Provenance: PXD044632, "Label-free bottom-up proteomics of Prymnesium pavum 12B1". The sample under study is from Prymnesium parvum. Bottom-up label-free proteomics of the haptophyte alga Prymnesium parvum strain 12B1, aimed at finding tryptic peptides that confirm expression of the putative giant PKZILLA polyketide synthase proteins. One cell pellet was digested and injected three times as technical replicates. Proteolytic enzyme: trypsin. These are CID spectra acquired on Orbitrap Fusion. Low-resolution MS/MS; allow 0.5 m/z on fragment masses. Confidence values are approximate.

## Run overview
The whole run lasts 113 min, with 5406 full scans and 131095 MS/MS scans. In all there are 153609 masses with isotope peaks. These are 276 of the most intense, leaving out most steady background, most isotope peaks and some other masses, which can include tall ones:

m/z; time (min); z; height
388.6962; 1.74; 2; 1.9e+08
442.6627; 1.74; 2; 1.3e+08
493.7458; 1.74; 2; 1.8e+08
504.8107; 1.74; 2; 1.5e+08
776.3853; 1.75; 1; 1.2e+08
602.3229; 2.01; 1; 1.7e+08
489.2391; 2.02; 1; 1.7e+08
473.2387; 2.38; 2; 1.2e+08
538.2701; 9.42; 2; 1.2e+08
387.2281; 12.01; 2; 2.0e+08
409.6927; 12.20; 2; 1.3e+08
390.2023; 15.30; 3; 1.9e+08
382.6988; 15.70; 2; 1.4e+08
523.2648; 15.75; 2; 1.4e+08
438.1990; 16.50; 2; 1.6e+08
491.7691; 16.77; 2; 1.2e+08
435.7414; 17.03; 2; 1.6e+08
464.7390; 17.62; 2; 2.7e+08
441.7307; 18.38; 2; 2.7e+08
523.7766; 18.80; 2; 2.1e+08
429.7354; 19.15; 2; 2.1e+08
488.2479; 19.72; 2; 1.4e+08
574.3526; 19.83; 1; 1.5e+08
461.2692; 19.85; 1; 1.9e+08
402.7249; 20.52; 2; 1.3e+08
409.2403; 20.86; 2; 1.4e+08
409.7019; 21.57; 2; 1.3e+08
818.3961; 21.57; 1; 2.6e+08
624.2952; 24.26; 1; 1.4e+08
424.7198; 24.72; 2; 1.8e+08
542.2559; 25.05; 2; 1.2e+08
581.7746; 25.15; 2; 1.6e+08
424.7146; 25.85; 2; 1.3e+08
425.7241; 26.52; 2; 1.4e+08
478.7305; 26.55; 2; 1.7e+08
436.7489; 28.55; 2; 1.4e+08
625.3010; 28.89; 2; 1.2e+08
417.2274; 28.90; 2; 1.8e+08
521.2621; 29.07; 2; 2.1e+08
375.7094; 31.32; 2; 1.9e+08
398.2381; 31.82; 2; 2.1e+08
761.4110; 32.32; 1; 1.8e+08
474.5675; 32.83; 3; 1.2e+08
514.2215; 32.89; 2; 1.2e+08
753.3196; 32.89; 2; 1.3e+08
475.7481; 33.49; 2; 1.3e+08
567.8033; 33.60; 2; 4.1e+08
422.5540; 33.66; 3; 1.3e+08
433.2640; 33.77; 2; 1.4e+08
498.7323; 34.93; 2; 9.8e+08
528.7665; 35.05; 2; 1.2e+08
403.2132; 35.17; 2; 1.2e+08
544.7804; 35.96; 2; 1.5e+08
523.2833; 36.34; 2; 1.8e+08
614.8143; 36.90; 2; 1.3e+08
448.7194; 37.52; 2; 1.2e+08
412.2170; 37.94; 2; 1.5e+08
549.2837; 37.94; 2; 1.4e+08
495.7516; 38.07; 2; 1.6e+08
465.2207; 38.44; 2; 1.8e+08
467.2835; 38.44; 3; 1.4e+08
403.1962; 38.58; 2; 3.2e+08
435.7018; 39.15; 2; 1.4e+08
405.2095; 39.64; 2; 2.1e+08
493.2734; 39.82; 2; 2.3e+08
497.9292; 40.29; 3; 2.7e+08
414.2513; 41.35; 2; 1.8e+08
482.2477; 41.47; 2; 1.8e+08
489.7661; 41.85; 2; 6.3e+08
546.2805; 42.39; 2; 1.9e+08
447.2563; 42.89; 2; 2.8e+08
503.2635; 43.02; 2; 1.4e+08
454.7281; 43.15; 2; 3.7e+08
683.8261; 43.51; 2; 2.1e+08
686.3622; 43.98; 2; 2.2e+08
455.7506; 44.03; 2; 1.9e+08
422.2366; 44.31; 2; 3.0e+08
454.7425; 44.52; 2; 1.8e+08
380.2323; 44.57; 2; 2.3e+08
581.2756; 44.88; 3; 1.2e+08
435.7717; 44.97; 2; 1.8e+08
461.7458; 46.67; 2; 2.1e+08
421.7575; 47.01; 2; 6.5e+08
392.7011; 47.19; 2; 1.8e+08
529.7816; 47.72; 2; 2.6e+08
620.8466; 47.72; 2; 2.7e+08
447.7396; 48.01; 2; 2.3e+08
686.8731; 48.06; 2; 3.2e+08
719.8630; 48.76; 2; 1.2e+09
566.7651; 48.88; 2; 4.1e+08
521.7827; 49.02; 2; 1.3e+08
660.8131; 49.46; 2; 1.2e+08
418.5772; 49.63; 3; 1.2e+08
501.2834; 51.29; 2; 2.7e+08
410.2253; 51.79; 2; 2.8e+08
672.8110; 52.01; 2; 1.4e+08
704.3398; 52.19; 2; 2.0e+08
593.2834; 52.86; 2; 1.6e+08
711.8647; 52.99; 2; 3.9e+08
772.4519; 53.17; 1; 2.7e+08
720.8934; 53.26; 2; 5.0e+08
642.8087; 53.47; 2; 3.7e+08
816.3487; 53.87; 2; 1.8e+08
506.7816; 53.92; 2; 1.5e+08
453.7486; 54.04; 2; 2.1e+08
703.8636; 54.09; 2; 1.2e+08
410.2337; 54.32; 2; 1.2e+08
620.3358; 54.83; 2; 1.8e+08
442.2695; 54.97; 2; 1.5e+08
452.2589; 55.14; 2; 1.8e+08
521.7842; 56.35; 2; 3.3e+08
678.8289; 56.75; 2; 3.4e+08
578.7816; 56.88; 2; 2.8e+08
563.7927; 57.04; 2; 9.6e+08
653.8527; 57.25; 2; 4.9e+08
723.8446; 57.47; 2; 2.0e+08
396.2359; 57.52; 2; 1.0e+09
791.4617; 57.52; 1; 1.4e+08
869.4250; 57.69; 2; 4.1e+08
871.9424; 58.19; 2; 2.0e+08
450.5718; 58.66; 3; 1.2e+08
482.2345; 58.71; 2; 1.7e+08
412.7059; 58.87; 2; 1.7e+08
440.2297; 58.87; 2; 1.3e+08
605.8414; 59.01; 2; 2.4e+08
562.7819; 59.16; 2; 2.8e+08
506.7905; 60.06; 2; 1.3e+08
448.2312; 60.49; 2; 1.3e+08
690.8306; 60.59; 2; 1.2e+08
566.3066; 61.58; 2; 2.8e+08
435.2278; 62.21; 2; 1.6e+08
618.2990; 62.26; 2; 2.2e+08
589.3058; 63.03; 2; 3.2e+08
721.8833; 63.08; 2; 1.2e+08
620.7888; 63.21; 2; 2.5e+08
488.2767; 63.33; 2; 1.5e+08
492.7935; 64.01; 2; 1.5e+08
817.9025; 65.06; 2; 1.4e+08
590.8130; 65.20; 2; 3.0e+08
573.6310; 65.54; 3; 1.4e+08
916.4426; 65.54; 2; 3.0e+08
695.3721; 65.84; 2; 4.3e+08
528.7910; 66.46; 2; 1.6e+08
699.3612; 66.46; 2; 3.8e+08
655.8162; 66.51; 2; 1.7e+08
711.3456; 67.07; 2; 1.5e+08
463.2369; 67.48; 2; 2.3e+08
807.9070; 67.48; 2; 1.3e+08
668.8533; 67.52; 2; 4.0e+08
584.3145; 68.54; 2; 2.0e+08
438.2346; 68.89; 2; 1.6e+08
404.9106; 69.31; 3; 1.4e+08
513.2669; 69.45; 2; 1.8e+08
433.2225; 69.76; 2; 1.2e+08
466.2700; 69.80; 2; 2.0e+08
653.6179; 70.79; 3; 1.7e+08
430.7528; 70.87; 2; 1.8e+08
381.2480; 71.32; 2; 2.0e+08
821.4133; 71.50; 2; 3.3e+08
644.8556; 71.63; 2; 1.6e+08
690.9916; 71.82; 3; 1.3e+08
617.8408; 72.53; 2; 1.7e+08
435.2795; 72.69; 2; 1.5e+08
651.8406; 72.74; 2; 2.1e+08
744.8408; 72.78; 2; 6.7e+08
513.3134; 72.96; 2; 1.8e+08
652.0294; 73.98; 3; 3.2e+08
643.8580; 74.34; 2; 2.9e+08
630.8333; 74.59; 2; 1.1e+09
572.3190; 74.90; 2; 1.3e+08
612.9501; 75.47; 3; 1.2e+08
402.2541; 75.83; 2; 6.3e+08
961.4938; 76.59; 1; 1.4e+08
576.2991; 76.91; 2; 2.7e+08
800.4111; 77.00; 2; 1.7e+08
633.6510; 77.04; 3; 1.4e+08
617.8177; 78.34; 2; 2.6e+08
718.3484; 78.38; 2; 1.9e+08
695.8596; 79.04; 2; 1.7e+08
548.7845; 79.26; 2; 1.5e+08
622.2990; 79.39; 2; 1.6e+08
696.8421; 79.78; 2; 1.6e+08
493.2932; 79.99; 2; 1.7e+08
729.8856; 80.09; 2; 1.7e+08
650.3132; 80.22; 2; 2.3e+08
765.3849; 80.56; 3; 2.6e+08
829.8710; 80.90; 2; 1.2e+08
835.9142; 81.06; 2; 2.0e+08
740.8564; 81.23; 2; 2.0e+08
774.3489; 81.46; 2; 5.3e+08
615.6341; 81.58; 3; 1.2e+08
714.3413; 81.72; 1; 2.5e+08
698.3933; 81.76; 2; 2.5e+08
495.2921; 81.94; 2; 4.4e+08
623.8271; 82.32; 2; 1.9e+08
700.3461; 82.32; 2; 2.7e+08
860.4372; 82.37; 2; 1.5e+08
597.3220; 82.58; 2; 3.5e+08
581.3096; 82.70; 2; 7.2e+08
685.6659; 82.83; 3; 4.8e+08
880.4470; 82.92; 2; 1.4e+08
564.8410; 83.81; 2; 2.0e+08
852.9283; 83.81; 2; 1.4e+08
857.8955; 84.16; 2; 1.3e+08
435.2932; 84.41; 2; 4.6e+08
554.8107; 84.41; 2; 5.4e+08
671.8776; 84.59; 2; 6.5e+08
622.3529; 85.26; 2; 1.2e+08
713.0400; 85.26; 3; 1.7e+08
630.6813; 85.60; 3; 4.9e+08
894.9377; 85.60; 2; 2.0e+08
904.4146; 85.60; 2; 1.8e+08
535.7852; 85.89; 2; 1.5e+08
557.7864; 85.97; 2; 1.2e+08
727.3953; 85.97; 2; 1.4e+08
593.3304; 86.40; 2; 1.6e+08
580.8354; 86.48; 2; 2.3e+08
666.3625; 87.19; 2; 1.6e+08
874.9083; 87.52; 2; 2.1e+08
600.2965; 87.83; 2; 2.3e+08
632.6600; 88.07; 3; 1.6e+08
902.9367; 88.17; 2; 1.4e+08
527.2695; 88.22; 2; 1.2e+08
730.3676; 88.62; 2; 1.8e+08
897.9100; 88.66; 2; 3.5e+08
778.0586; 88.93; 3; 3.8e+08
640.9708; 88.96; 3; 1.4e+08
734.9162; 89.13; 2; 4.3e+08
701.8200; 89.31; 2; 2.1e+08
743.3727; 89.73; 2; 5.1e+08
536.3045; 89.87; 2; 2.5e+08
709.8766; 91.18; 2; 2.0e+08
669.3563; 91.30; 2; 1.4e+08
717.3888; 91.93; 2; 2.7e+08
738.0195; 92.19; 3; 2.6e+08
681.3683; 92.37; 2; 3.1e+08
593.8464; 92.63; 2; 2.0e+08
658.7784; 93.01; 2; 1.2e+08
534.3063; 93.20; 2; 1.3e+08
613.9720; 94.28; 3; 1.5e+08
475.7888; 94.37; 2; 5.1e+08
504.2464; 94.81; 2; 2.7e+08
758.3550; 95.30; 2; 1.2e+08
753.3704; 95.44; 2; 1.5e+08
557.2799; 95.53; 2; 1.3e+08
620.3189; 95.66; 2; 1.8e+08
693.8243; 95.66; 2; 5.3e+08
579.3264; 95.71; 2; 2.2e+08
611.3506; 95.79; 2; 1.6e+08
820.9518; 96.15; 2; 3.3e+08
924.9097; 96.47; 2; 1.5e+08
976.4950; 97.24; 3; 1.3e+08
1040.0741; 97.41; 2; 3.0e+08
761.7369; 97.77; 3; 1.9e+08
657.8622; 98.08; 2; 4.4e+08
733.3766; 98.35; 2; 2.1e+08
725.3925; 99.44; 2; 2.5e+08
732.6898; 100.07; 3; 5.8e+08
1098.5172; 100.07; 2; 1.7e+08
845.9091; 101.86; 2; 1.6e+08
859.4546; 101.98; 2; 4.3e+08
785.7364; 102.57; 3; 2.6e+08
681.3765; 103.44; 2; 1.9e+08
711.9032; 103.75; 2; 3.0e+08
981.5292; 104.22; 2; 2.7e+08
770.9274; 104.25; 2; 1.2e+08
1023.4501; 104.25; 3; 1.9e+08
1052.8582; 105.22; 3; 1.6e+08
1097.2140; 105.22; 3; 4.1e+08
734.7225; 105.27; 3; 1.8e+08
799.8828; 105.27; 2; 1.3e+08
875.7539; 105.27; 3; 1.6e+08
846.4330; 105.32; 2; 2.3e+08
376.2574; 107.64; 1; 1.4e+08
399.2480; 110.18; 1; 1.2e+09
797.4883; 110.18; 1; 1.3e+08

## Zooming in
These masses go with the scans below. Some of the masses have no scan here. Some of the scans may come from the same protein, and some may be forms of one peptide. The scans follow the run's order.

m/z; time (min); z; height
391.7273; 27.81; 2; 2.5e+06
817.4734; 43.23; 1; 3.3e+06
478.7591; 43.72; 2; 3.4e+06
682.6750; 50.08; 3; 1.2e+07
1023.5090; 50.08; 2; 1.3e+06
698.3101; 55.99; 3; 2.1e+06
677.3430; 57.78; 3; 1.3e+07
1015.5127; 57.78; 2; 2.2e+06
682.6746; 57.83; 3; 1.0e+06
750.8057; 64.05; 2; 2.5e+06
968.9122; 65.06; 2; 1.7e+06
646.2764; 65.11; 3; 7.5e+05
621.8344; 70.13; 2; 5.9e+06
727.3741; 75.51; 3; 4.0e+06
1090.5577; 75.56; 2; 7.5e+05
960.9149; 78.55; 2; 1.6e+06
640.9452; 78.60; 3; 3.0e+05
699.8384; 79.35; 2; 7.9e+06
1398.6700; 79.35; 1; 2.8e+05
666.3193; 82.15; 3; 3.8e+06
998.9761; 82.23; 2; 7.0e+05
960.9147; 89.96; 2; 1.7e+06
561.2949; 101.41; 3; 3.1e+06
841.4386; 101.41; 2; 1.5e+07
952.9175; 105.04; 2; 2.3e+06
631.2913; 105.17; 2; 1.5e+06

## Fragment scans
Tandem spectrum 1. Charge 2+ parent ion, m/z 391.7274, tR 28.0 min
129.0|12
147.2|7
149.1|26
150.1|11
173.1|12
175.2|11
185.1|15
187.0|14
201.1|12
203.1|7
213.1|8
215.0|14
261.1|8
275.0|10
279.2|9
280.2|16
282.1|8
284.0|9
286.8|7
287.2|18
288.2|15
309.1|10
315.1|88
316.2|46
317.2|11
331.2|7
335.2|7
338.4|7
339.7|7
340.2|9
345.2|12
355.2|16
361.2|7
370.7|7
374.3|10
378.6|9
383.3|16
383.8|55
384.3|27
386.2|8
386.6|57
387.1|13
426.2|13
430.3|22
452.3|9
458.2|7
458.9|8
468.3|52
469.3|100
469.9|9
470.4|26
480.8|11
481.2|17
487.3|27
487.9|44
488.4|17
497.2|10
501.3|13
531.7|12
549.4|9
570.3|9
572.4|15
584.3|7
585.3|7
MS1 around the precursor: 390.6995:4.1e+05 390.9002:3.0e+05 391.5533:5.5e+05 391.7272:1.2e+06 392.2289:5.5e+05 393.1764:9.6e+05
Candidate: unidentified

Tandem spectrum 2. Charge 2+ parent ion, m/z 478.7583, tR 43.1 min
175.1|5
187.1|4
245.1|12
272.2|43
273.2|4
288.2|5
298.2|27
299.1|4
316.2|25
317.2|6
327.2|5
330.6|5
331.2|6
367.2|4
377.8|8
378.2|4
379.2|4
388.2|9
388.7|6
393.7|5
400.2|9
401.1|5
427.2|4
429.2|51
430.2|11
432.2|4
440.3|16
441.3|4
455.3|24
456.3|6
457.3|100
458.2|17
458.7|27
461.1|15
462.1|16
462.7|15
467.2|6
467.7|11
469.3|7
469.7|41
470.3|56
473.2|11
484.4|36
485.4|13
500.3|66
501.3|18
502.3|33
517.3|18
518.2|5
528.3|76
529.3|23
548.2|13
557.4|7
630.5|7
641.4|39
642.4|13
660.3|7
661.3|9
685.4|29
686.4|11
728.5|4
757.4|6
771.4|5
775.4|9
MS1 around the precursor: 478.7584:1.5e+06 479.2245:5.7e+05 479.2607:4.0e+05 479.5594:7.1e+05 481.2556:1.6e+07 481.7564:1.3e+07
Candidate: DSLLAGQPR (99%)
Protein: phosphoenolpyruvate carboxylase (AB1Y20_013305, A0AB34IN59)
Identified fragments:
272.2 y2
400.2 y3
457.3 y4
528.3 y5
641.4 y6
377.8 y7^2
316.2 b3
429.2 b4
500.3 b5
557.4 b6
685.4 b7
298.2 b3-H2O
288.2 a3
469.7 precursor-H2O^2
430.2 b4+i
458.2 y4+i
501.3 b5+i
529.3 y5+i
642.4 y6+i
686.4 b7+i

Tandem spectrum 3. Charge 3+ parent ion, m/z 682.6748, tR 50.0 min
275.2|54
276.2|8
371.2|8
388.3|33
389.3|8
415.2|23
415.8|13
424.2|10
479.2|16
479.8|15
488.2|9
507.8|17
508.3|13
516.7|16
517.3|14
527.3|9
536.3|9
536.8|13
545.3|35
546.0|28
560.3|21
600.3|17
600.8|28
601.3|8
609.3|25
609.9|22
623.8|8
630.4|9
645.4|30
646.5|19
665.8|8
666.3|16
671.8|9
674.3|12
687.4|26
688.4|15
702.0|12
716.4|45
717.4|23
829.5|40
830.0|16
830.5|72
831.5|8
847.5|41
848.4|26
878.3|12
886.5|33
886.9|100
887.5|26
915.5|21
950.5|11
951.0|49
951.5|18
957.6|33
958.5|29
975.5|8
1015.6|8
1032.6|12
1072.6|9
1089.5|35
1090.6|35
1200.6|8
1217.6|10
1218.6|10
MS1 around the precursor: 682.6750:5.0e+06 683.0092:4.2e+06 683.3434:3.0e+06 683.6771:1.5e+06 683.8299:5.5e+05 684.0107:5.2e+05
Candidate: M[Oxidation]REIVAIQGGQC[Carbamidomethyl]GNQIGAK (99%)
Protein: Tubulin beta chain (AB1Y20_011413, A0AB34ILT0)
Identified fragments:
275.2 y3
388.3 y4
630.4 y6
687.4 y7
847.5 y8
424.2 y8^2
975.5 y9
488.2 y9^2
1032.6 y10
516.7 y10^2
1089.5 y11
545.3 y11^2
1217.6 y12
609.3 y12^2
665.8 y13^2
645.4 b5
716.4 b6
829.5 b7
957.6 b8
507.8 b9^2
536.3 b10^2
600.3 b11^2
830.0 b15^2
886.5 b16^2
1015.6 y10-NH3
1072.6 y11-NH3
1200.6 y12-NH3
527.3 b10-H2O^2
415.2 b3-H2O or b7^2
950.5 b18^2 or y18^2
389.3 y4+i
717.4 b6+i
848.4 y8+i

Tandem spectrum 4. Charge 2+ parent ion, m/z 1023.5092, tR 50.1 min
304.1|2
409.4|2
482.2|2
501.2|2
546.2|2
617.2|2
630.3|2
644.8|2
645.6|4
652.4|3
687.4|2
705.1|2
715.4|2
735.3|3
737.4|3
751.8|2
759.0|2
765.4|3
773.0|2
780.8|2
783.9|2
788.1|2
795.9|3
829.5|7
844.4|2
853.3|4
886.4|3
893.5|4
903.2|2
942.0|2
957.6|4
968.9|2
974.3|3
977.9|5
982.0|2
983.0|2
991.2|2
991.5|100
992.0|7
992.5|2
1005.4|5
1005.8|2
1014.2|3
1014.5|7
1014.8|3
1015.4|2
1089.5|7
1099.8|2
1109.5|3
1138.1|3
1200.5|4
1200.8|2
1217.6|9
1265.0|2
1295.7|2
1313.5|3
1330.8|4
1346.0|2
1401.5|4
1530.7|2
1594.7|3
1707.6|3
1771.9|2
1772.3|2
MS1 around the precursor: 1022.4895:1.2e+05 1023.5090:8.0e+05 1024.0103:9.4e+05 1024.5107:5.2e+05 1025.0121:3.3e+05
The same neutral mass as scan 3, in a different charge state and at about the same time. Recurring here: scan 3's b8, y6, y7, y11 and y12.
Candidate: M[Oxidation]REIVAIQGGQC[Carbamidomethyl]GNQIGAK (99%)
Protein: Tubulin beta chain (AB1Y20_011413, A0AB34ILT0)
Identified fragments:
630.3 y6
687.4 y7
1089.5 y11
1217.6 y12
1330.8 y13
304.1 b2
546.2 b4
957.6 b8
1771.9 b16
1200.5 y12-NH3

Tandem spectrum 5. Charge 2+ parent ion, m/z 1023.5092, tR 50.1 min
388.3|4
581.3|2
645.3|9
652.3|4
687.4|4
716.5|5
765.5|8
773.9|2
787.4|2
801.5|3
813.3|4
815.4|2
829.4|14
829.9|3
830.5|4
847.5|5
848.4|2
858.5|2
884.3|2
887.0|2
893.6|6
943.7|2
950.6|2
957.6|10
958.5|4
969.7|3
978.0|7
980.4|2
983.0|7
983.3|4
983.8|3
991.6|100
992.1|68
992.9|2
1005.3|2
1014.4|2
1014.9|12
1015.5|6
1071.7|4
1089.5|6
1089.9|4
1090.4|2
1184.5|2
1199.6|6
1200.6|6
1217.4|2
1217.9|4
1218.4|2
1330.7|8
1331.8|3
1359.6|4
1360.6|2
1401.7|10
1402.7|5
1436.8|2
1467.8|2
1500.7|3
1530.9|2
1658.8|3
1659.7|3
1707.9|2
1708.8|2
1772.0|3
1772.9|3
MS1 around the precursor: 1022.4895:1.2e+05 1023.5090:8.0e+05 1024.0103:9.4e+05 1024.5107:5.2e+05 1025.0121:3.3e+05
The same precursor as scan 4 and at about the same time. Shared peaks include scan 4's b8, b16, y7, y11 and y13.
Candidate: M[Oxidation]REIVAIQGGQC[Carbamidomethyl]GNQIGAK (99%)
Protein: Tubulin beta chain (AB1Y20_011413, A0AB34ILT0)
Identified fragments:
388.3 y4
687.4 y7
847.5 y8
1089.5 y11
1330.7 y13
1401.7 y14
1500.7 y15
645.3 b5
716.5 b6
957.6 b8
1199.6 b11
1359.6 b12
1530.9 b14
1658.8 b15
1772.0 b16
1015.5 y10-NH3
801.5 a7
829.4 b7 or y8-H2O
848.4 y8+i
1360.6 b12+i
1402.7 y14+i
1659.7 b15+i
1772.9 b16+i

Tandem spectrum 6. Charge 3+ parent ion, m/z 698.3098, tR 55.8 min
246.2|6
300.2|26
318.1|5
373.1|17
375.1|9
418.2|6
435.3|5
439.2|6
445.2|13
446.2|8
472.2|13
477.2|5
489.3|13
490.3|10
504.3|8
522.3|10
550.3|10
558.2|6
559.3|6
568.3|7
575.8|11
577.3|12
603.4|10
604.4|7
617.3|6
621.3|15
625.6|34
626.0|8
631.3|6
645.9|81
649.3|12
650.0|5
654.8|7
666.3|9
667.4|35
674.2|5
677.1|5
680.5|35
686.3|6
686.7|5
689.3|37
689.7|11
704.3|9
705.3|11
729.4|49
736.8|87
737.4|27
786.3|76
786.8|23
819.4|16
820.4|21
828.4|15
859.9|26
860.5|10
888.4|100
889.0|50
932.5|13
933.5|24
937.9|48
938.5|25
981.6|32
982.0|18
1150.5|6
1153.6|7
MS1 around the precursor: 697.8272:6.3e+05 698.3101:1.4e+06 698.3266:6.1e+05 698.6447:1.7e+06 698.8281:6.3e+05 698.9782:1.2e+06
Candidate: MSVGFVGNSTC[Carbamidomethyl]M[Oxidation]QEVM[Oxidation]KR (90%)
Protein: a variant or close relative of Tubulin beta chain (AB1Y20_011413, A0AB34ILT0)
Identified fragments:
477.2 y7^2
736.8 y12^2
786.3 y13^2
859.9 y14^2
888.4 y15^2
937.9 y16^2
625.6 y16^3
981.6 y17^2
654.8 y17^3
318.1 b3
375.1 b4
522.3 b5
621.3 b6
300.2 b3-H2O
504.3 b5-H2O
603.4 b6-H2O

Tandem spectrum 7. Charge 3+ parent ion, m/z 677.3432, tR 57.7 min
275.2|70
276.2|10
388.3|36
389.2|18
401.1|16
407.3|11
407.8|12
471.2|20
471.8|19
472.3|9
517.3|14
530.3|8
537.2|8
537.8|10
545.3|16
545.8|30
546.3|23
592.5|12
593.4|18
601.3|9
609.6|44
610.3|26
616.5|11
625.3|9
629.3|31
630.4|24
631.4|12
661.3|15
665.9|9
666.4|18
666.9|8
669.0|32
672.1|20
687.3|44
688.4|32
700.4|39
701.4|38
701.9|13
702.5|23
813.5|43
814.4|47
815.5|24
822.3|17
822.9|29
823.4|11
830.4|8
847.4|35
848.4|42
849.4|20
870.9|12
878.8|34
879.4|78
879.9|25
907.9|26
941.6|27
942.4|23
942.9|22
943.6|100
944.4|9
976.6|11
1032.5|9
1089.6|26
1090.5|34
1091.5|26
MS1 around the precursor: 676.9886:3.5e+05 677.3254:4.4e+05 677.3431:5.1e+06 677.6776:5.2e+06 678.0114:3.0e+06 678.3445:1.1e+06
Relative to scan 3, the neutral mass is about 15.99 Da lighter. Recurring here: scan 3's y4, y7, y8, y10, y11, y11^2, y12^2 and y13^2. Moved by the same mass, divided by the ion's charge: scan 3's b5 to 629.3, b6 to 700.4, b7 to 813.5, b8 to 941.6, b11^2 to 592.5.
Candidate: MREIVAIQGGQC[Carbamidomethyl]GNQIGAK (99%)
Protein: Tubulin beta chain (AB1Y20_011413, A0AB34ILT0)
Identified fragments:
275.2 y3
388.3 y4
687.3 y7
847.4 y8
1032.5 y10
1089.6 y11
545.3 y11^2
609.6 y12^2
665.9 y13^2
530.3 b4
629.3 b5
700.4 b6
813.5 b7
407.3 b7^2
941.6 b8
471.2 b8^2
592.5 b11^2
878.8 b16^2
830.4 y8-NH3

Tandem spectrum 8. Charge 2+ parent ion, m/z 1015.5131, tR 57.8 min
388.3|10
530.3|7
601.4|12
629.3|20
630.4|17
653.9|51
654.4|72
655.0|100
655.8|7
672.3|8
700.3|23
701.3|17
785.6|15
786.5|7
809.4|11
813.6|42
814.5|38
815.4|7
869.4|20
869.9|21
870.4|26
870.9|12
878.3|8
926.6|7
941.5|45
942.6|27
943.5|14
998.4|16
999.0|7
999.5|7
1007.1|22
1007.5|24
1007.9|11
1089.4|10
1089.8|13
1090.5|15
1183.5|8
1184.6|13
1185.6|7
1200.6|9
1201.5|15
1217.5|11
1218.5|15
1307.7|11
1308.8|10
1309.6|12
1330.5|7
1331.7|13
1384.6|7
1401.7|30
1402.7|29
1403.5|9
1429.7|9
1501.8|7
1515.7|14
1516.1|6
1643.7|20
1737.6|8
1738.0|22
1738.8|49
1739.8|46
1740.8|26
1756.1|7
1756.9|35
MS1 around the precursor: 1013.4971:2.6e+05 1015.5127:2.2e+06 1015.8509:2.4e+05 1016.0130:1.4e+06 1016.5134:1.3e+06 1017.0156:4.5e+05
Same neutral mass as scan 7, at another charge and at about the same time. Recurring here: that scan's b4, b5, b6, b7, b8, y4 and y11.
Candidate: MREIVAIQGGQC[Carbamidomethyl]GNQIGAK (99%)
Protein: Tubulin beta chain (AB1Y20_011413, A0AB34ILT0)
Identified fragments:
388.3 y4
1089.8 y11
1217.5 y12
1330.5 y13
1401.7 y14
530.3 b4
629.3 b5
700.3 b6
813.6 b7
941.5 b8
998.4 b9
1183.5 b11
1756.1 b16
1200.6 y12-NH3
1384.6 y14-NH3
1738.0 b16-H2O
1738.8 b16-NH3
601.4 a5
785.6 a7
672.3 a6 or b12^2
942.6 b8+i
1402.7 y14+i
1739.8 b16-NH3+i

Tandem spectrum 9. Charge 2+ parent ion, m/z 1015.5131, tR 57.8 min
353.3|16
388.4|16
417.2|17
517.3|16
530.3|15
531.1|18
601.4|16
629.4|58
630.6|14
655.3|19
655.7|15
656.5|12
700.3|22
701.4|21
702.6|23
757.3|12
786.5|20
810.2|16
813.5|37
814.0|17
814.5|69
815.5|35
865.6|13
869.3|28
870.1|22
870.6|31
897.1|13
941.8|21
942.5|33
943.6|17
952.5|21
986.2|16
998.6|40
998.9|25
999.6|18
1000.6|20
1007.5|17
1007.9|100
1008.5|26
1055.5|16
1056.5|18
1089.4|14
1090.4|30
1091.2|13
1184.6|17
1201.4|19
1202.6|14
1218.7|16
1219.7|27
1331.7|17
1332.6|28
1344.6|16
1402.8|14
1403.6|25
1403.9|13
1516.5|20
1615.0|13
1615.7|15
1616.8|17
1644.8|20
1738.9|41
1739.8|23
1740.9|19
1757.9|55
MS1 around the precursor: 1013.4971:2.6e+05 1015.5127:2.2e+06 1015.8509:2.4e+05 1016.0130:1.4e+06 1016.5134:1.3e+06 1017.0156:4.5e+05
Same precursor as scan 8 and at about the same time. Recurring here: scan 8's b4, b5, b6, b7, b9, y4 and y11.
Candidate: MREIVAIQGGQC[Carbamidomethyl]GNQIGAK (99%)
Protein: Tubulin beta chain (AB1Y20_011413, A0AB34ILT0)
Identified fragments:
388.4 y4
1089.4 y11
417.2 b3
530.3 b4
629.4 b5
700.3 b6
813.5 b7
998.6 b9
1055.5 b10
942.5 b18^2
1738.9 b16-NH3
601.4 a5
1739.8 b16-NH3+i

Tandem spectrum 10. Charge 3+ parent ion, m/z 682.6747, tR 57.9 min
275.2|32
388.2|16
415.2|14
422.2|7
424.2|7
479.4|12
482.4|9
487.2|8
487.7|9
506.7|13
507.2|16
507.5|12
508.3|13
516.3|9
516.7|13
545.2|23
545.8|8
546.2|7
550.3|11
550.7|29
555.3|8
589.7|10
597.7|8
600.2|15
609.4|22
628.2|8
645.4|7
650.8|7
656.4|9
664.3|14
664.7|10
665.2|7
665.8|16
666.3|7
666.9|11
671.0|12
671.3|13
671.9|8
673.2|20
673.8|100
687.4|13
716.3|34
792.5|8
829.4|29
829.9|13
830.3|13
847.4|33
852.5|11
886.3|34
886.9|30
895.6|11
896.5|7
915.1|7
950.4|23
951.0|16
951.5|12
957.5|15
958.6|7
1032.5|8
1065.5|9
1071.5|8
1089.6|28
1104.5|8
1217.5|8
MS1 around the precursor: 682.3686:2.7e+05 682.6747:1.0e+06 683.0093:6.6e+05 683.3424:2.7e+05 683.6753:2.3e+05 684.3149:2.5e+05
The same precursor as scan 3, but 8 min later. The peaks in common include that scan's y8^2, y10, y10^2, y11, y11^2, y12, y12^2 and y13^2.
Candidate: M[Oxidation]REIVAIQGGQC[Carbamidomethyl]GNQIGAK (99%)
Protein: Tubulin beta chain (AB1Y20_011413, A0AB34ILT0)
Identified fragments:
275.2 y3
388.2 y4
516.3 y5
687.4 y7
847.4 y8
424.2 y8^2
1032.5 y10
516.7 y10^2
1089.6 y11
545.2 y11^2
1217.5 y12
609.4 y12^2
665.8 y13^2
645.4 b5
716.3 b6
829.4 b7
957.5 b8
1071.5 b10
600.2 b11^2
829.9 b15^2
886.3 b16^2
915.1 b17^2
671.3 b12-H2O^2
415.2 b7^2 or b3-H2O
950.4 b18^2 or y18^2
958.6 b8+i

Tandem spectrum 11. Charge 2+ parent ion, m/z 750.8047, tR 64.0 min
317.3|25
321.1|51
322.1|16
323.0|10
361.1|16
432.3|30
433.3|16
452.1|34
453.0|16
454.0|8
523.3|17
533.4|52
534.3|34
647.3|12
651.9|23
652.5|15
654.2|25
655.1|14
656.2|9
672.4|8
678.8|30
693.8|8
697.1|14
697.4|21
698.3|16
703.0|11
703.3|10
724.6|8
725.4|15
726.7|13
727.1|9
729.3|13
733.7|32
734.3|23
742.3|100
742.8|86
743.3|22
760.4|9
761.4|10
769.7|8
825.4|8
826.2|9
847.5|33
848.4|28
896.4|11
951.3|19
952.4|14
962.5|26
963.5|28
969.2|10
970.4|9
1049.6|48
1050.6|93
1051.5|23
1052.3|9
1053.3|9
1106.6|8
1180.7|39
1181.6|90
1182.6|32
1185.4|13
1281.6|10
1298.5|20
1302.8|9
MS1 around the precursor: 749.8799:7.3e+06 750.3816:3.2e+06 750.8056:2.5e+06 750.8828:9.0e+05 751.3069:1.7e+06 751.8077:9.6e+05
Candidate: C[Carbamidomethyl]C[Carbamidomethyl]MSDSNLTDLGK (99%)
Protein: phosphoenolpyruvate carboxylase (AB1Y20_013305, A0AB34IN59)
Identified fragments:
317.3 y3
432.3 y4
533.4 y5
760.4 y7
847.5 y8
962.5 y9
1049.6 y10
1180.7 y11
321.1 b2
452.1 b3
654.2 b5
951.3 b8-NH3
742.8 precursor-NH3^2
655.1 b5+i
952.4 b8-NH3+i

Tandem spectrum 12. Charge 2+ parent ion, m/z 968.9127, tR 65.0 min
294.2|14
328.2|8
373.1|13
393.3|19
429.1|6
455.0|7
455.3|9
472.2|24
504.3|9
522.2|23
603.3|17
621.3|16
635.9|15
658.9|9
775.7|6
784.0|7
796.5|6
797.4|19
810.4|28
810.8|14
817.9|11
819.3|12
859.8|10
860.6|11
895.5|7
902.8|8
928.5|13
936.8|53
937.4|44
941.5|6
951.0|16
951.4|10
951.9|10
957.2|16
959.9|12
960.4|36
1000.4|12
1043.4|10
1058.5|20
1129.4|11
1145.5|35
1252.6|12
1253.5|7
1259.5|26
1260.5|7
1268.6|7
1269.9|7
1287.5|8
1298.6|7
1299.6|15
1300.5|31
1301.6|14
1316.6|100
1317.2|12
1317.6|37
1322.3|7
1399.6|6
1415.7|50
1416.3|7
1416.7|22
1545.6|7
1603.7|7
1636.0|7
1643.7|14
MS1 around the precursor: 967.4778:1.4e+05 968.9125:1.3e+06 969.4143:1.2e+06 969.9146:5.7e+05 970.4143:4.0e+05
Against scan 6, this peptide measures about 156.10 Da lighter. Recurring here: scan 6's b6. Moved by the same mass, divided by the ion's charge: scan 6's y12^2 to 658.9 (y11^2 here), y15^2 to 810.4 (y14^2 here), y16^2 to 859.8 (y15^2 here).
Candidate: MSVGFVGNSTC[Carbamidomethyl]M[Oxidation]QEVM[Oxidation]K (99%)
Protein: a variant or close relative of Tubulin beta chain (AB1Y20_011413, A0AB34ILT0)
Identified fragments:
294.2 y2
393.3 y3
797.4 y6
1058.5 y8
1145.5 y9
1259.5 y10
1316.6 y11
658.9 y11^2
1415.7 y12
810.4 y14^2
859.8 y15^2
621.3 b6
1287.5 b12
1643.7 b15
1298.6 y11-H2O
1299.6 y11-NH3
1545.6 y13-NH3
603.3 b6-H2O
504.3 b5-H2O or y4-H2O
522.2 y4 or b5
959.9 precursor-H2O^2
1260.5 y10+i

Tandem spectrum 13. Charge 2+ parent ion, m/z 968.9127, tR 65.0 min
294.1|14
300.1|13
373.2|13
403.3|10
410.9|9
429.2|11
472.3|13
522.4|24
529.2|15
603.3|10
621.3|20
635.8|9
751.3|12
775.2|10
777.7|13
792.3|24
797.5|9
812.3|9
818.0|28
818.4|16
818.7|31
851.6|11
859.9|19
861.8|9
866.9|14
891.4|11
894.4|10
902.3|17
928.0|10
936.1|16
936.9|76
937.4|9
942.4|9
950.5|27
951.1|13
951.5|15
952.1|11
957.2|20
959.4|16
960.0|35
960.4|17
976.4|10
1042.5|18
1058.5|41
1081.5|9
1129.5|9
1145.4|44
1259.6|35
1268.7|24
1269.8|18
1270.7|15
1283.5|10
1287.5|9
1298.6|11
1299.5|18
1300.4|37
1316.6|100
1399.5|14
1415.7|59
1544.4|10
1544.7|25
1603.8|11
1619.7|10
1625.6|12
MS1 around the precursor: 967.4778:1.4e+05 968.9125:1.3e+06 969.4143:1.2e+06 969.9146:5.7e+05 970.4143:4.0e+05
Same precursor as scan 12 and at about the same time. Recurring here: that scan's y2, y6, y8, y9, y10, y11, y12 and y15^2.
Candidate: MSVGFVGNSTC[Carbamidomethyl]M[Oxidation]QEVM[Oxidation]K (99%)
Protein: a variant or close relative of Tubulin beta chain (AB1Y20_011413, A0AB34ILT0)
Identified fragments:
294.1 y2
797.5 y6
1058.5 y8
1145.4 y9
1259.6 y10
1316.6 y11
1415.7 y12
1619.7 y14
859.9 y15^2
621.3 b6
792.3 b8
1287.5 b12
1544.7 b14
1298.6 y11-H2O
1299.5 y11-NH3
300.1 b3-H2O
603.3 b6-H2O
522.4 y4 or b5
960.0 precursor-H2O^2

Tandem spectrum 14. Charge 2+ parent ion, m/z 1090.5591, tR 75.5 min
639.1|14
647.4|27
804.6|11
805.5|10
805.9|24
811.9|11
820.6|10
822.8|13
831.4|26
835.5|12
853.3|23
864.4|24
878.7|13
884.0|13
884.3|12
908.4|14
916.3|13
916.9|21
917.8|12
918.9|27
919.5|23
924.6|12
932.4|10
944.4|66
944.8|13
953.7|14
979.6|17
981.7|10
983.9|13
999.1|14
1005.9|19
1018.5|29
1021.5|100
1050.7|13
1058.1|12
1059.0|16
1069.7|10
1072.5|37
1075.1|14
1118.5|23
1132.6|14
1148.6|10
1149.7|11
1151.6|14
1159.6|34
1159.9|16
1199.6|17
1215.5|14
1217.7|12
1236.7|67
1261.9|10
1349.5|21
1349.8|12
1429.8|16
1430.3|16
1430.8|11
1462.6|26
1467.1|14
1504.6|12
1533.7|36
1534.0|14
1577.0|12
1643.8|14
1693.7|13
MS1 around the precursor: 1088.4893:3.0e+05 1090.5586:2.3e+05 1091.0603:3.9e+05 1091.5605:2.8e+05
Candidate: GGGPQHLALLSQPAGSINGSYR (90%)
Protein: phosphoenolpyruvate carboxylase (AB1Y20_013305, A0AB34IN59)
Identified fragments:
853.3 y8
924.6 y9
1021.5 y10
1149.7 y11
1236.7 y12
1349.5 y13
1462.6 y14
1533.7 y15
647.4 b7
831.4 b9
944.4 b10
1159.6 b12

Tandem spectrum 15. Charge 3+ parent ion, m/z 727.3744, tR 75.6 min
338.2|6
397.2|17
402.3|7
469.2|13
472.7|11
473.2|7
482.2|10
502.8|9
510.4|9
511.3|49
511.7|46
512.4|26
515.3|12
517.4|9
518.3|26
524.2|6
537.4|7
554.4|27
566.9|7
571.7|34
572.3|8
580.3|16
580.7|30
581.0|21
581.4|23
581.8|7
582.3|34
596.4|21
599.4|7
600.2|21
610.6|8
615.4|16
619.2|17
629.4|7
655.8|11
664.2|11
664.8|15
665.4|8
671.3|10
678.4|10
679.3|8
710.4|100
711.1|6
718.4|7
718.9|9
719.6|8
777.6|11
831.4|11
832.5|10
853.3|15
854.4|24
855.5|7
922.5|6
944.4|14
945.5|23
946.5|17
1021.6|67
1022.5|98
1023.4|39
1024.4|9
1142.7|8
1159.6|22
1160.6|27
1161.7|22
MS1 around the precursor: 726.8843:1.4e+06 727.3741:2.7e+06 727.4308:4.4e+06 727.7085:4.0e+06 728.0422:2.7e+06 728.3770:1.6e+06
The same neutral mass as scan 14, in a different charge state and at about the same time. Shared peaks include that scan's b9, b10, b12, y8 and y10.
Candidate: GGGPQHLALLSQPAGSINGSYR (90%)
Protein: phosphoenolpyruvate carboxylase (AB1Y20_013305, A0AB34IN59)
Identified fragments:
338.2 y2
482.2 y4
596.4 y5
853.3 y8
1021.6 y10
511.3 y10^2
397.2 b5
718.4 b8
831.4 b9
944.4 b10
1159.6 b12
580.7 b12^2

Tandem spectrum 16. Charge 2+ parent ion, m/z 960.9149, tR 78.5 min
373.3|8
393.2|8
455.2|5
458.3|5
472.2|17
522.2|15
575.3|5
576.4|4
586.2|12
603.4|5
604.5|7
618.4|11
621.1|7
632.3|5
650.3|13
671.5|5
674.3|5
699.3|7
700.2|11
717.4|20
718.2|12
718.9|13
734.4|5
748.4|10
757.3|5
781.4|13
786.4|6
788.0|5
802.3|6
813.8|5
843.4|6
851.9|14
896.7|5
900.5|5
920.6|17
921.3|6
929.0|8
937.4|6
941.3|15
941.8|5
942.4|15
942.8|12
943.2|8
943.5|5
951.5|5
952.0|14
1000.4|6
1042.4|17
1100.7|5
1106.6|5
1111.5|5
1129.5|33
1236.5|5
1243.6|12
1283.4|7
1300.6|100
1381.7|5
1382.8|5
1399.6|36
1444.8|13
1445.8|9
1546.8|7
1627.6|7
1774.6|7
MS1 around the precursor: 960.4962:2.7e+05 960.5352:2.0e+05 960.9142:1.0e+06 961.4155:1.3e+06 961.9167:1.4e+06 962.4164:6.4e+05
Relative to scan 12, the neutral mass is about 16.00 Da lighter. Recurring here: that scan's b6 and y3. Shifted by that mass: that scan's b15 to 1627.6, y6 to 781.4, y8 to 1042.4, y9 to 1129.5, y10 to 1243.6.
Candidate: MSVGFVGNSTC[Carbamidomethyl]MQEVM[Oxidation]K (98%)
Protein: a variant or close relative of Tubulin beta chain (AB1Y20_011413, A0AB34ILT0)
Identified fragments:
393.2 y3
650.3 y5
781.4 y6
941.3 y7
1042.4 y8
1129.5 y9
1243.6 y10
1300.6 y11
1399.6 y12
700.2 y12^2
1546.8 y13
802.3 y14^2
851.9 y15^2
621.1 b6
1627.6 b15
1774.6 b16
632.3 y5-H2O
1111.5 y9-H2O
1283.4 y11-NH3
603.4 b6-H2O
522.2 b5 or y4
952.0 precursor-H2O^2

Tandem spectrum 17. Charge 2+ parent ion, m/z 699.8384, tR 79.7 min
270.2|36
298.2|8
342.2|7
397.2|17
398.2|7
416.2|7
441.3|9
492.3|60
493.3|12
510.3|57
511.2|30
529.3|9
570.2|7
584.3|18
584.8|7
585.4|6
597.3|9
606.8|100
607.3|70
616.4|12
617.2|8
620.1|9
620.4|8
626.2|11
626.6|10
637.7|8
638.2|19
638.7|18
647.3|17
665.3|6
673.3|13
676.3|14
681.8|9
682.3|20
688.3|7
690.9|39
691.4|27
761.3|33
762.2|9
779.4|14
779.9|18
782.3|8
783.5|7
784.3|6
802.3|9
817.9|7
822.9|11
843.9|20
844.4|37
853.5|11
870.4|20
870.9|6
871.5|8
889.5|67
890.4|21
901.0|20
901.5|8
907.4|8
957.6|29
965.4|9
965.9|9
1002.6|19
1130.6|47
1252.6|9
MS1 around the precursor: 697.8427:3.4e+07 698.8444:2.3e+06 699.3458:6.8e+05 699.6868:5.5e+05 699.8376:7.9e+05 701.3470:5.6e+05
Candidate: ADPLISEYYEAK (99%)
Protein: phosphoenolpyruvate carboxylase (AB1Y20_013305, A0AB34IN59)
Identified fragments:
673.3 y5
802.3 y6
889.5 y7
1002.6 y8
606.8 y10^2
397.2 b4
597.3 b6
1252.6 b11
492.3 b5-H2O
510.3 y4 or b5
690.9 precursor-H2O^2
890.4 y7+i

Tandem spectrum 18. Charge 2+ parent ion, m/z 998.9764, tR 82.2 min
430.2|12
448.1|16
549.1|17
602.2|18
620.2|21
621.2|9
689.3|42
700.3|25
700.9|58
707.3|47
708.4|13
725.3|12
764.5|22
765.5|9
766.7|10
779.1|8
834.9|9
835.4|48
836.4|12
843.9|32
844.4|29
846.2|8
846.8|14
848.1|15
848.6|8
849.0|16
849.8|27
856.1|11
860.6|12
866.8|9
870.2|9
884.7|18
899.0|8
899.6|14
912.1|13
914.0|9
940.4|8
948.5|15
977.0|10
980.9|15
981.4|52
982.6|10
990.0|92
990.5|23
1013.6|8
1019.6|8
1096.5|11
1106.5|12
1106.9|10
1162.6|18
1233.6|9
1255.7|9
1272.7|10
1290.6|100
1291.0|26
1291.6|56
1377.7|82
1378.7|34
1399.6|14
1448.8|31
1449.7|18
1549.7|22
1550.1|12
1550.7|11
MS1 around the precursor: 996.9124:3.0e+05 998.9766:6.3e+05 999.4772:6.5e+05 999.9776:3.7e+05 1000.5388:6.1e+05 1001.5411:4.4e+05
Candidate: YFHTASPSSALASMNLGSR (99%)
Protein: phosphoenolpyruvate carboxylase (AB1Y20_013305, A0AB34IN59)
Identified fragments:
764.5 y7
835.4 y8
948.5 y9
1019.6 y10
1106.5 y11
1290.6 y13
1377.7 y14
1448.8 y15
1549.7 y16
843.9 y17^2
448.1 b3
549.1 b4
620.2 b5
707.3 b6
1162.6 b11
1233.6 b12
912.1 b18^2
1272.7 y13-H2O
430.2 b3-H2O
602.2 b5-H2O
689.3 b6-H2O or y14^2
990.0 precursor-H2O^2
621.2 b5+i
708.4 b6+i
765.5 y7+i
836.4 y8+i
1378.7 y14+i
1449.7 y15+i

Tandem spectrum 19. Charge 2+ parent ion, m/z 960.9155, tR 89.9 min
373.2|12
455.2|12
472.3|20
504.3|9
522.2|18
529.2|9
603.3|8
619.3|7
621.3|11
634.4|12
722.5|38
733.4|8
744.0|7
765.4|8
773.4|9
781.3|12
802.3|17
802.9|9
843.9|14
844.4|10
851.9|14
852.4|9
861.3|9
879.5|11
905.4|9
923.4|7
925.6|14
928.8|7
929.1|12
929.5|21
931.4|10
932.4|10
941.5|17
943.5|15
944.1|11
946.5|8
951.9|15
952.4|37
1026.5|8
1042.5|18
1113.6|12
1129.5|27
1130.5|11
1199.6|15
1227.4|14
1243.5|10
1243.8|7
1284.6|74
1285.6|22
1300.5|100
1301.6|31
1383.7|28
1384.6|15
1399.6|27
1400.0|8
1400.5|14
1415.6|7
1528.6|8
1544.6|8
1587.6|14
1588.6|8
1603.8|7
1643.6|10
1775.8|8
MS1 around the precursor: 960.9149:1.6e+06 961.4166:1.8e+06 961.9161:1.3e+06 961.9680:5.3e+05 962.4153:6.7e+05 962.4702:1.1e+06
Same precursor as scan 16, but 11 min later. A modification may sit on another residue here, which would move the fragments between the two sites. The peaks in common include scan 16's y7, y8, y9, y10, y11, y12, y14^2 and y15^2.
Candidate: MSVGFVGNSTC[Carbamidomethyl]M[Oxidation]QEVMK (98%)
Protein: a variant or close relative of Tubulin beta chain (AB1Y20_011413, A0AB34ILT0)
Identified fragments:
634.4 y5
781.3 y6
941.5 y7
1042.5 y8
1129.5 y9
1243.5 y10
1300.5 y11
1399.6 y12
1603.8 y14
802.3 y14^2
851.9 y15^2
522.2 b5
621.3 b6
879.5 b9
1415.6 b13
1544.6 b14
1643.6 b15
923.4 y7-H2O
504.3 b5-H2O
603.3 b6-H2O
861.3 b9-H2O
951.9 precursor-H2O^2
1130.5 y9+i
1301.6 y11+i

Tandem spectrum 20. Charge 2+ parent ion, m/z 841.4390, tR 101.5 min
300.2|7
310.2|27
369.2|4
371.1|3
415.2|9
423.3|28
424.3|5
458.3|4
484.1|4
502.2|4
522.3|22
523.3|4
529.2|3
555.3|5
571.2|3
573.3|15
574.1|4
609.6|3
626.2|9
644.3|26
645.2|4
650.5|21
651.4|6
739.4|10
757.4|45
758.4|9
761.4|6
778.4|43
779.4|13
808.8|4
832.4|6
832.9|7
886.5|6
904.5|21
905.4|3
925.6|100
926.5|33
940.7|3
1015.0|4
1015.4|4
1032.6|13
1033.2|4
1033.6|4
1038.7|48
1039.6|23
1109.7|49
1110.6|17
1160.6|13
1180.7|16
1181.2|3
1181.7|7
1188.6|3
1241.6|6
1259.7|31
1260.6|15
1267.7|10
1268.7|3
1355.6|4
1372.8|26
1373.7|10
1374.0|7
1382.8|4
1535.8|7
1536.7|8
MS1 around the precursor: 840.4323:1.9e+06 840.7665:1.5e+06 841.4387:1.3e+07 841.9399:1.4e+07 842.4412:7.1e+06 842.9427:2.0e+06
Candidate: LADDSAALFQQVIYK (99%)
Protein: phosphoenolpyruvate carboxylase (AB1Y20_013305, A0AB34IN59)
Identified fragments:
310.2 y2
423.3 y3
522.3 y4
650.5 y5
778.4 y6
925.6 y7
1038.7 y8
1109.7 y9
1180.7 y10
1267.7 y11
1382.8 y12
300.2 b3
415.2 b4
502.2 b5
573.3 b6
644.3 b7
757.4 b8
904.5 b9
1032.6 b10
1160.6 b11
1259.7 b12
1372.8 b13
1535.8 b14
761.4 y6-NH3
484.1 b5-H2O
626.2 b7-H2O
739.4 b8-H2O
886.5 b9-H2O
1241.6 b12-H2O
832.4 precursor-H2O^2
424.3 y3+i
523.3 y4+i
574.1 b6+i
645.2 b7+i
651.4 y5+i
758.4 b8+i
779.4 y6+i
905.4 b9+i
926.5 y7+i
1039.6 y8+i
1110.6 y9+i
1260.6 b12+i
1268.7 y11+i
1373.7 b13+i
1536.7 b14+i

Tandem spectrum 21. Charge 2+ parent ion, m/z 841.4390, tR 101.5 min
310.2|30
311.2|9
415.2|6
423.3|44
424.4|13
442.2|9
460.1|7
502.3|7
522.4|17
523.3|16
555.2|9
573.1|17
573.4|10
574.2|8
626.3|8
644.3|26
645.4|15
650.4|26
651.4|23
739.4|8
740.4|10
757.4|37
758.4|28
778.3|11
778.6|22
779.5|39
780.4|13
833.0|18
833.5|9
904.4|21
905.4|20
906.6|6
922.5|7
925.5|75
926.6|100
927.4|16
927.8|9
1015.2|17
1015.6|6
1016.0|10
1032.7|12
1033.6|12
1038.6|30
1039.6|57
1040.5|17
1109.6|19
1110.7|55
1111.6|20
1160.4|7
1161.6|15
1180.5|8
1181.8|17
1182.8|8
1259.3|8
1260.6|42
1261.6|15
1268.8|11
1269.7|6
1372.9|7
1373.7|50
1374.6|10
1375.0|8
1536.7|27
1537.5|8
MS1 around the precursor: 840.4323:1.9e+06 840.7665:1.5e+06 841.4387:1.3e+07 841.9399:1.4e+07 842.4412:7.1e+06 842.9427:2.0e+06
The same precursor as scan 20 and at about the same time. Shared peaks include scan 20's b13, y2, y3, y4, y5, y7, y8 and y9.
Candidate: LADDSAALFQQVIYK (99%)
Protein: phosphoenolpyruvate carboxylase (AB1Y20_013305, A0AB34IN59)
Identified fragments:
310.2 y2
423.3 y3
522.4 y4
650.4 y5
925.5 y7
1038.6 y8
1109.6 y9
415.2 b4
502.3 b5
644.3 b7
757.4 b8
904.4 b9
1032.7 b10
1160.4 b11
1372.9 b13
555.2 b6-H2O
626.3 b7-H2O
739.4 b8-H2O
1015.6 b10-NH3
424.4 y3+i

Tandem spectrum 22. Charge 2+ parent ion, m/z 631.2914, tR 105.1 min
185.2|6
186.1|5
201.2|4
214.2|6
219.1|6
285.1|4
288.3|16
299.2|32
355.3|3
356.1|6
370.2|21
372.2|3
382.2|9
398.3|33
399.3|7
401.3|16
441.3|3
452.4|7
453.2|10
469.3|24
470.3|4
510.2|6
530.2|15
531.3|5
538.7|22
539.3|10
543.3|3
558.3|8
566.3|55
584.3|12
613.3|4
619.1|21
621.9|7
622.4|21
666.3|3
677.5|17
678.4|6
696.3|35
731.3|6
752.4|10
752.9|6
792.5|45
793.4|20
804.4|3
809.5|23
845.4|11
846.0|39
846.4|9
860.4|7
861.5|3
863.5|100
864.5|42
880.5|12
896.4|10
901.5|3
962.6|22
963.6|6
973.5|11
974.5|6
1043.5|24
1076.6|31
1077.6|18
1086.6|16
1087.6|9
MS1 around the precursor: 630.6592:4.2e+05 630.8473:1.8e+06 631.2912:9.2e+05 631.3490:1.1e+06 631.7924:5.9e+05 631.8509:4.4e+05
Candidate: AM[Oxidation]YAGWPFFR (99%)
Protein: phosphoenolpyruvate carboxylase (AB1Y20_013305, A0AB34IN59)
Identified fragments:
469.3 y3
566.3 y4
752.4 y5
809.5 y6
880.5 y7
1043.5 y8
219.1 b2
382.2 b3
453.2 b4
510.2 b5
696.3 b6
452.4 y3-NH3
792.5 y6-NH3
201.2 b2-H2O
622.4 precursor-H2O^2
470.3 y3+i

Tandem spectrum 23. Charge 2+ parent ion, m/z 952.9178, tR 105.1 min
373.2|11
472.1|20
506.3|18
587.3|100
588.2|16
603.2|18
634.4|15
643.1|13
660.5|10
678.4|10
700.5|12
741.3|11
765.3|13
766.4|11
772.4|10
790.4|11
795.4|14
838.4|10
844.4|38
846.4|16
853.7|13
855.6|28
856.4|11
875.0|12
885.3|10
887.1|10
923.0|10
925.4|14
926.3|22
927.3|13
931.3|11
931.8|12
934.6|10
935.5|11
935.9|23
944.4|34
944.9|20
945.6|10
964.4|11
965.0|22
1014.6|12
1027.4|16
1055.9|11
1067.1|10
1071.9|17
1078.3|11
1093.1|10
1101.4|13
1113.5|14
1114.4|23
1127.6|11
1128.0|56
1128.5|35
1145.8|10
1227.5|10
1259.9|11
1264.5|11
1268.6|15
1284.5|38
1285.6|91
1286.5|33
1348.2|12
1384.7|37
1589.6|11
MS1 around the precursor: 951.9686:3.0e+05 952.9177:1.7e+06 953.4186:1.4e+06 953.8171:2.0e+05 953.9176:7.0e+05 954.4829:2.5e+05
Against scan 16, the neutral mass is about 15.99 Da lighter. Moved by the same mass: that scan's y5 to 634.4, y6 to 765.3, y7 to 925.4, y9 to 1113.5, y10 to 1227.5.
Candidate: MSVGFVGNSTC[Carbamidomethyl]MQEVMK (90%)
Protein: a variant or close relative of Tubulin beta chain (AB1Y20_011413, A0AB34ILT0)
Identified fragments:
506.3 y4
634.4 y5
765.3 y6
925.4 y7
1113.5 y9
1227.5 y10
1284.5 y11
643.1 y11^2
678.4 b7
603.2 b6-H2O
660.5 b7-H2O
944.4 precursor-H2O^2

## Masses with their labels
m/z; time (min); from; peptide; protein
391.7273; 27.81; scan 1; not assigned; -
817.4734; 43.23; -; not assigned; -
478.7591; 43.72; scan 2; DSLLAGQPR; phosphoenolpyruvate carboxylase (A0AB34IN59)
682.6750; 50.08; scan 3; M[Oxidation]REIVAIQGGQC[Carbamidomethyl]GNQIGAK; Tubulin beta chain (A0AB34ILT0)
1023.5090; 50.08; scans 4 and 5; M[Oxidation]REIVAIQGGQC[Carbamidomethyl]GNQIGAK; Tubulin beta chain (A0AB34ILT0)
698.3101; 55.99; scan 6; MSVGFVGNSTC[Carbamidomethyl]M[Oxidation]QEVM[Oxidation]KR; a variant or close relative of Tubulin beta chain (A0AB34ILT0)
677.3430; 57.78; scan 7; MREIVAIQGGQC[Carbamidomethyl]GNQIGAK; Tubulin beta chain (A0AB34ILT0)
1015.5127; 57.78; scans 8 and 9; MREIVAIQGGQC[Carbamidomethyl]GNQIGAK; Tubulin beta chain (A0AB34ILT0)
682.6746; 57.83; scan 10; M[Oxidation]REIVAIQGGQC[Carbamidomethyl]GNQIGAK; Tubulin beta chain (A0AB34ILT0)
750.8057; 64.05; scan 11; C[Carbamidomethyl]C[Carbamidomethyl]MSDSNLTDLGK; phosphoenolpyruvate carboxylase (A0AB34IN59)
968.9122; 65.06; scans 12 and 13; MSVGFVGNSTC[Carbamidomethyl]M[Oxidation]QEVM[Oxidation]K; a variant or close relative of Tubulin beta chain (A0AB34ILT0)
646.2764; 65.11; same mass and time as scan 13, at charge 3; MSVGFVGNSTC[Carbamidomethyl]M[Oxidation]QEVM[Oxidation]K; a variant or close relative of Tubulin beta chain (A0AB34ILT0)
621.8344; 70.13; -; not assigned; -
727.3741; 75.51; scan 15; GGGPQHLALLSQPAGSINGSYR; phosphoenolpyruvate carboxylase (A0AB34IN59)
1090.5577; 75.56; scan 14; GGGPQHLALLSQPAGSINGSYR; phosphoenolpyruvate carboxylase (A0AB34IN59)
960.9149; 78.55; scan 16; MSVGFVGNSTC[Carbamidomethyl]MQEVM[Oxidation]K; a variant or close relative of Tubulin beta chain (A0AB34ILT0)
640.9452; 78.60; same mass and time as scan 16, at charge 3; MSVGFVGNSTC[Carbamidomethyl]MQEVM[Oxidation]K; a variant or close relative of Tubulin beta chain (A0AB34ILT0)
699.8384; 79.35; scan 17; ADPLISEYYEAK; phosphoenolpyruvate carboxylase (A0AB34IN59)
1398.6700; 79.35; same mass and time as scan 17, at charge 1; ADPLISEYYEAK; phosphoenolpyruvate carboxylase (A0AB34IN59)
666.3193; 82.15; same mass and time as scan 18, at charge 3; YFHTASPSSALASMNLGSR; phosphoenolpyruvate carboxylase (A0AB34IN59)
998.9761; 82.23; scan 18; YFHTASPSSALASMNLGSR; phosphoenolpyruvate carboxylase (A0AB34IN59)
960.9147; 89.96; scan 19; MSVGFVGNSTC[Carbamidomethyl]M[Oxidation]QEVMK; a variant or close relative of Tubulin beta chain (A0AB34ILT0)
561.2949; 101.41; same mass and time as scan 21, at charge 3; LADDSAALFQQVIYK; phosphoenolpyruvate carboxylase (A0AB34IN59)
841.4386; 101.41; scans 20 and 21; LADDSAALFQQVIYK; phosphoenolpyruvate carboxylase (A0AB34IN59)
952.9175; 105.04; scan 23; MSVGFVGNSTC[Carbamidomethyl]MQEVMK; a variant or close relative of Tubulin beta chain (A0AB34ILT0)
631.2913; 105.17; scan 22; AM[Oxidation]YAGWPFFR; phosphoenolpyruvate carboxylase (A0AB34IN59)

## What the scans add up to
- Scans 2, 11, 14, 15, 17, 18, 20, 21 and 22: 7 peptides of phosphoenolpyruvate carboxylase (AB1Y20_013305, A0AB34IN59). These scans cover residues 645-666, 717-731, 740-758, 812-821, 834-858 and 878-886 of its 947 residues.
- Scans 3, 4, 5, 6, 7, 8, 9, 10, 12, 13, 16, 19 and 23: 3 peptides of Tubulin beta chain (AB1Y20_011413, A0AB34ILT0) or of its close relatives.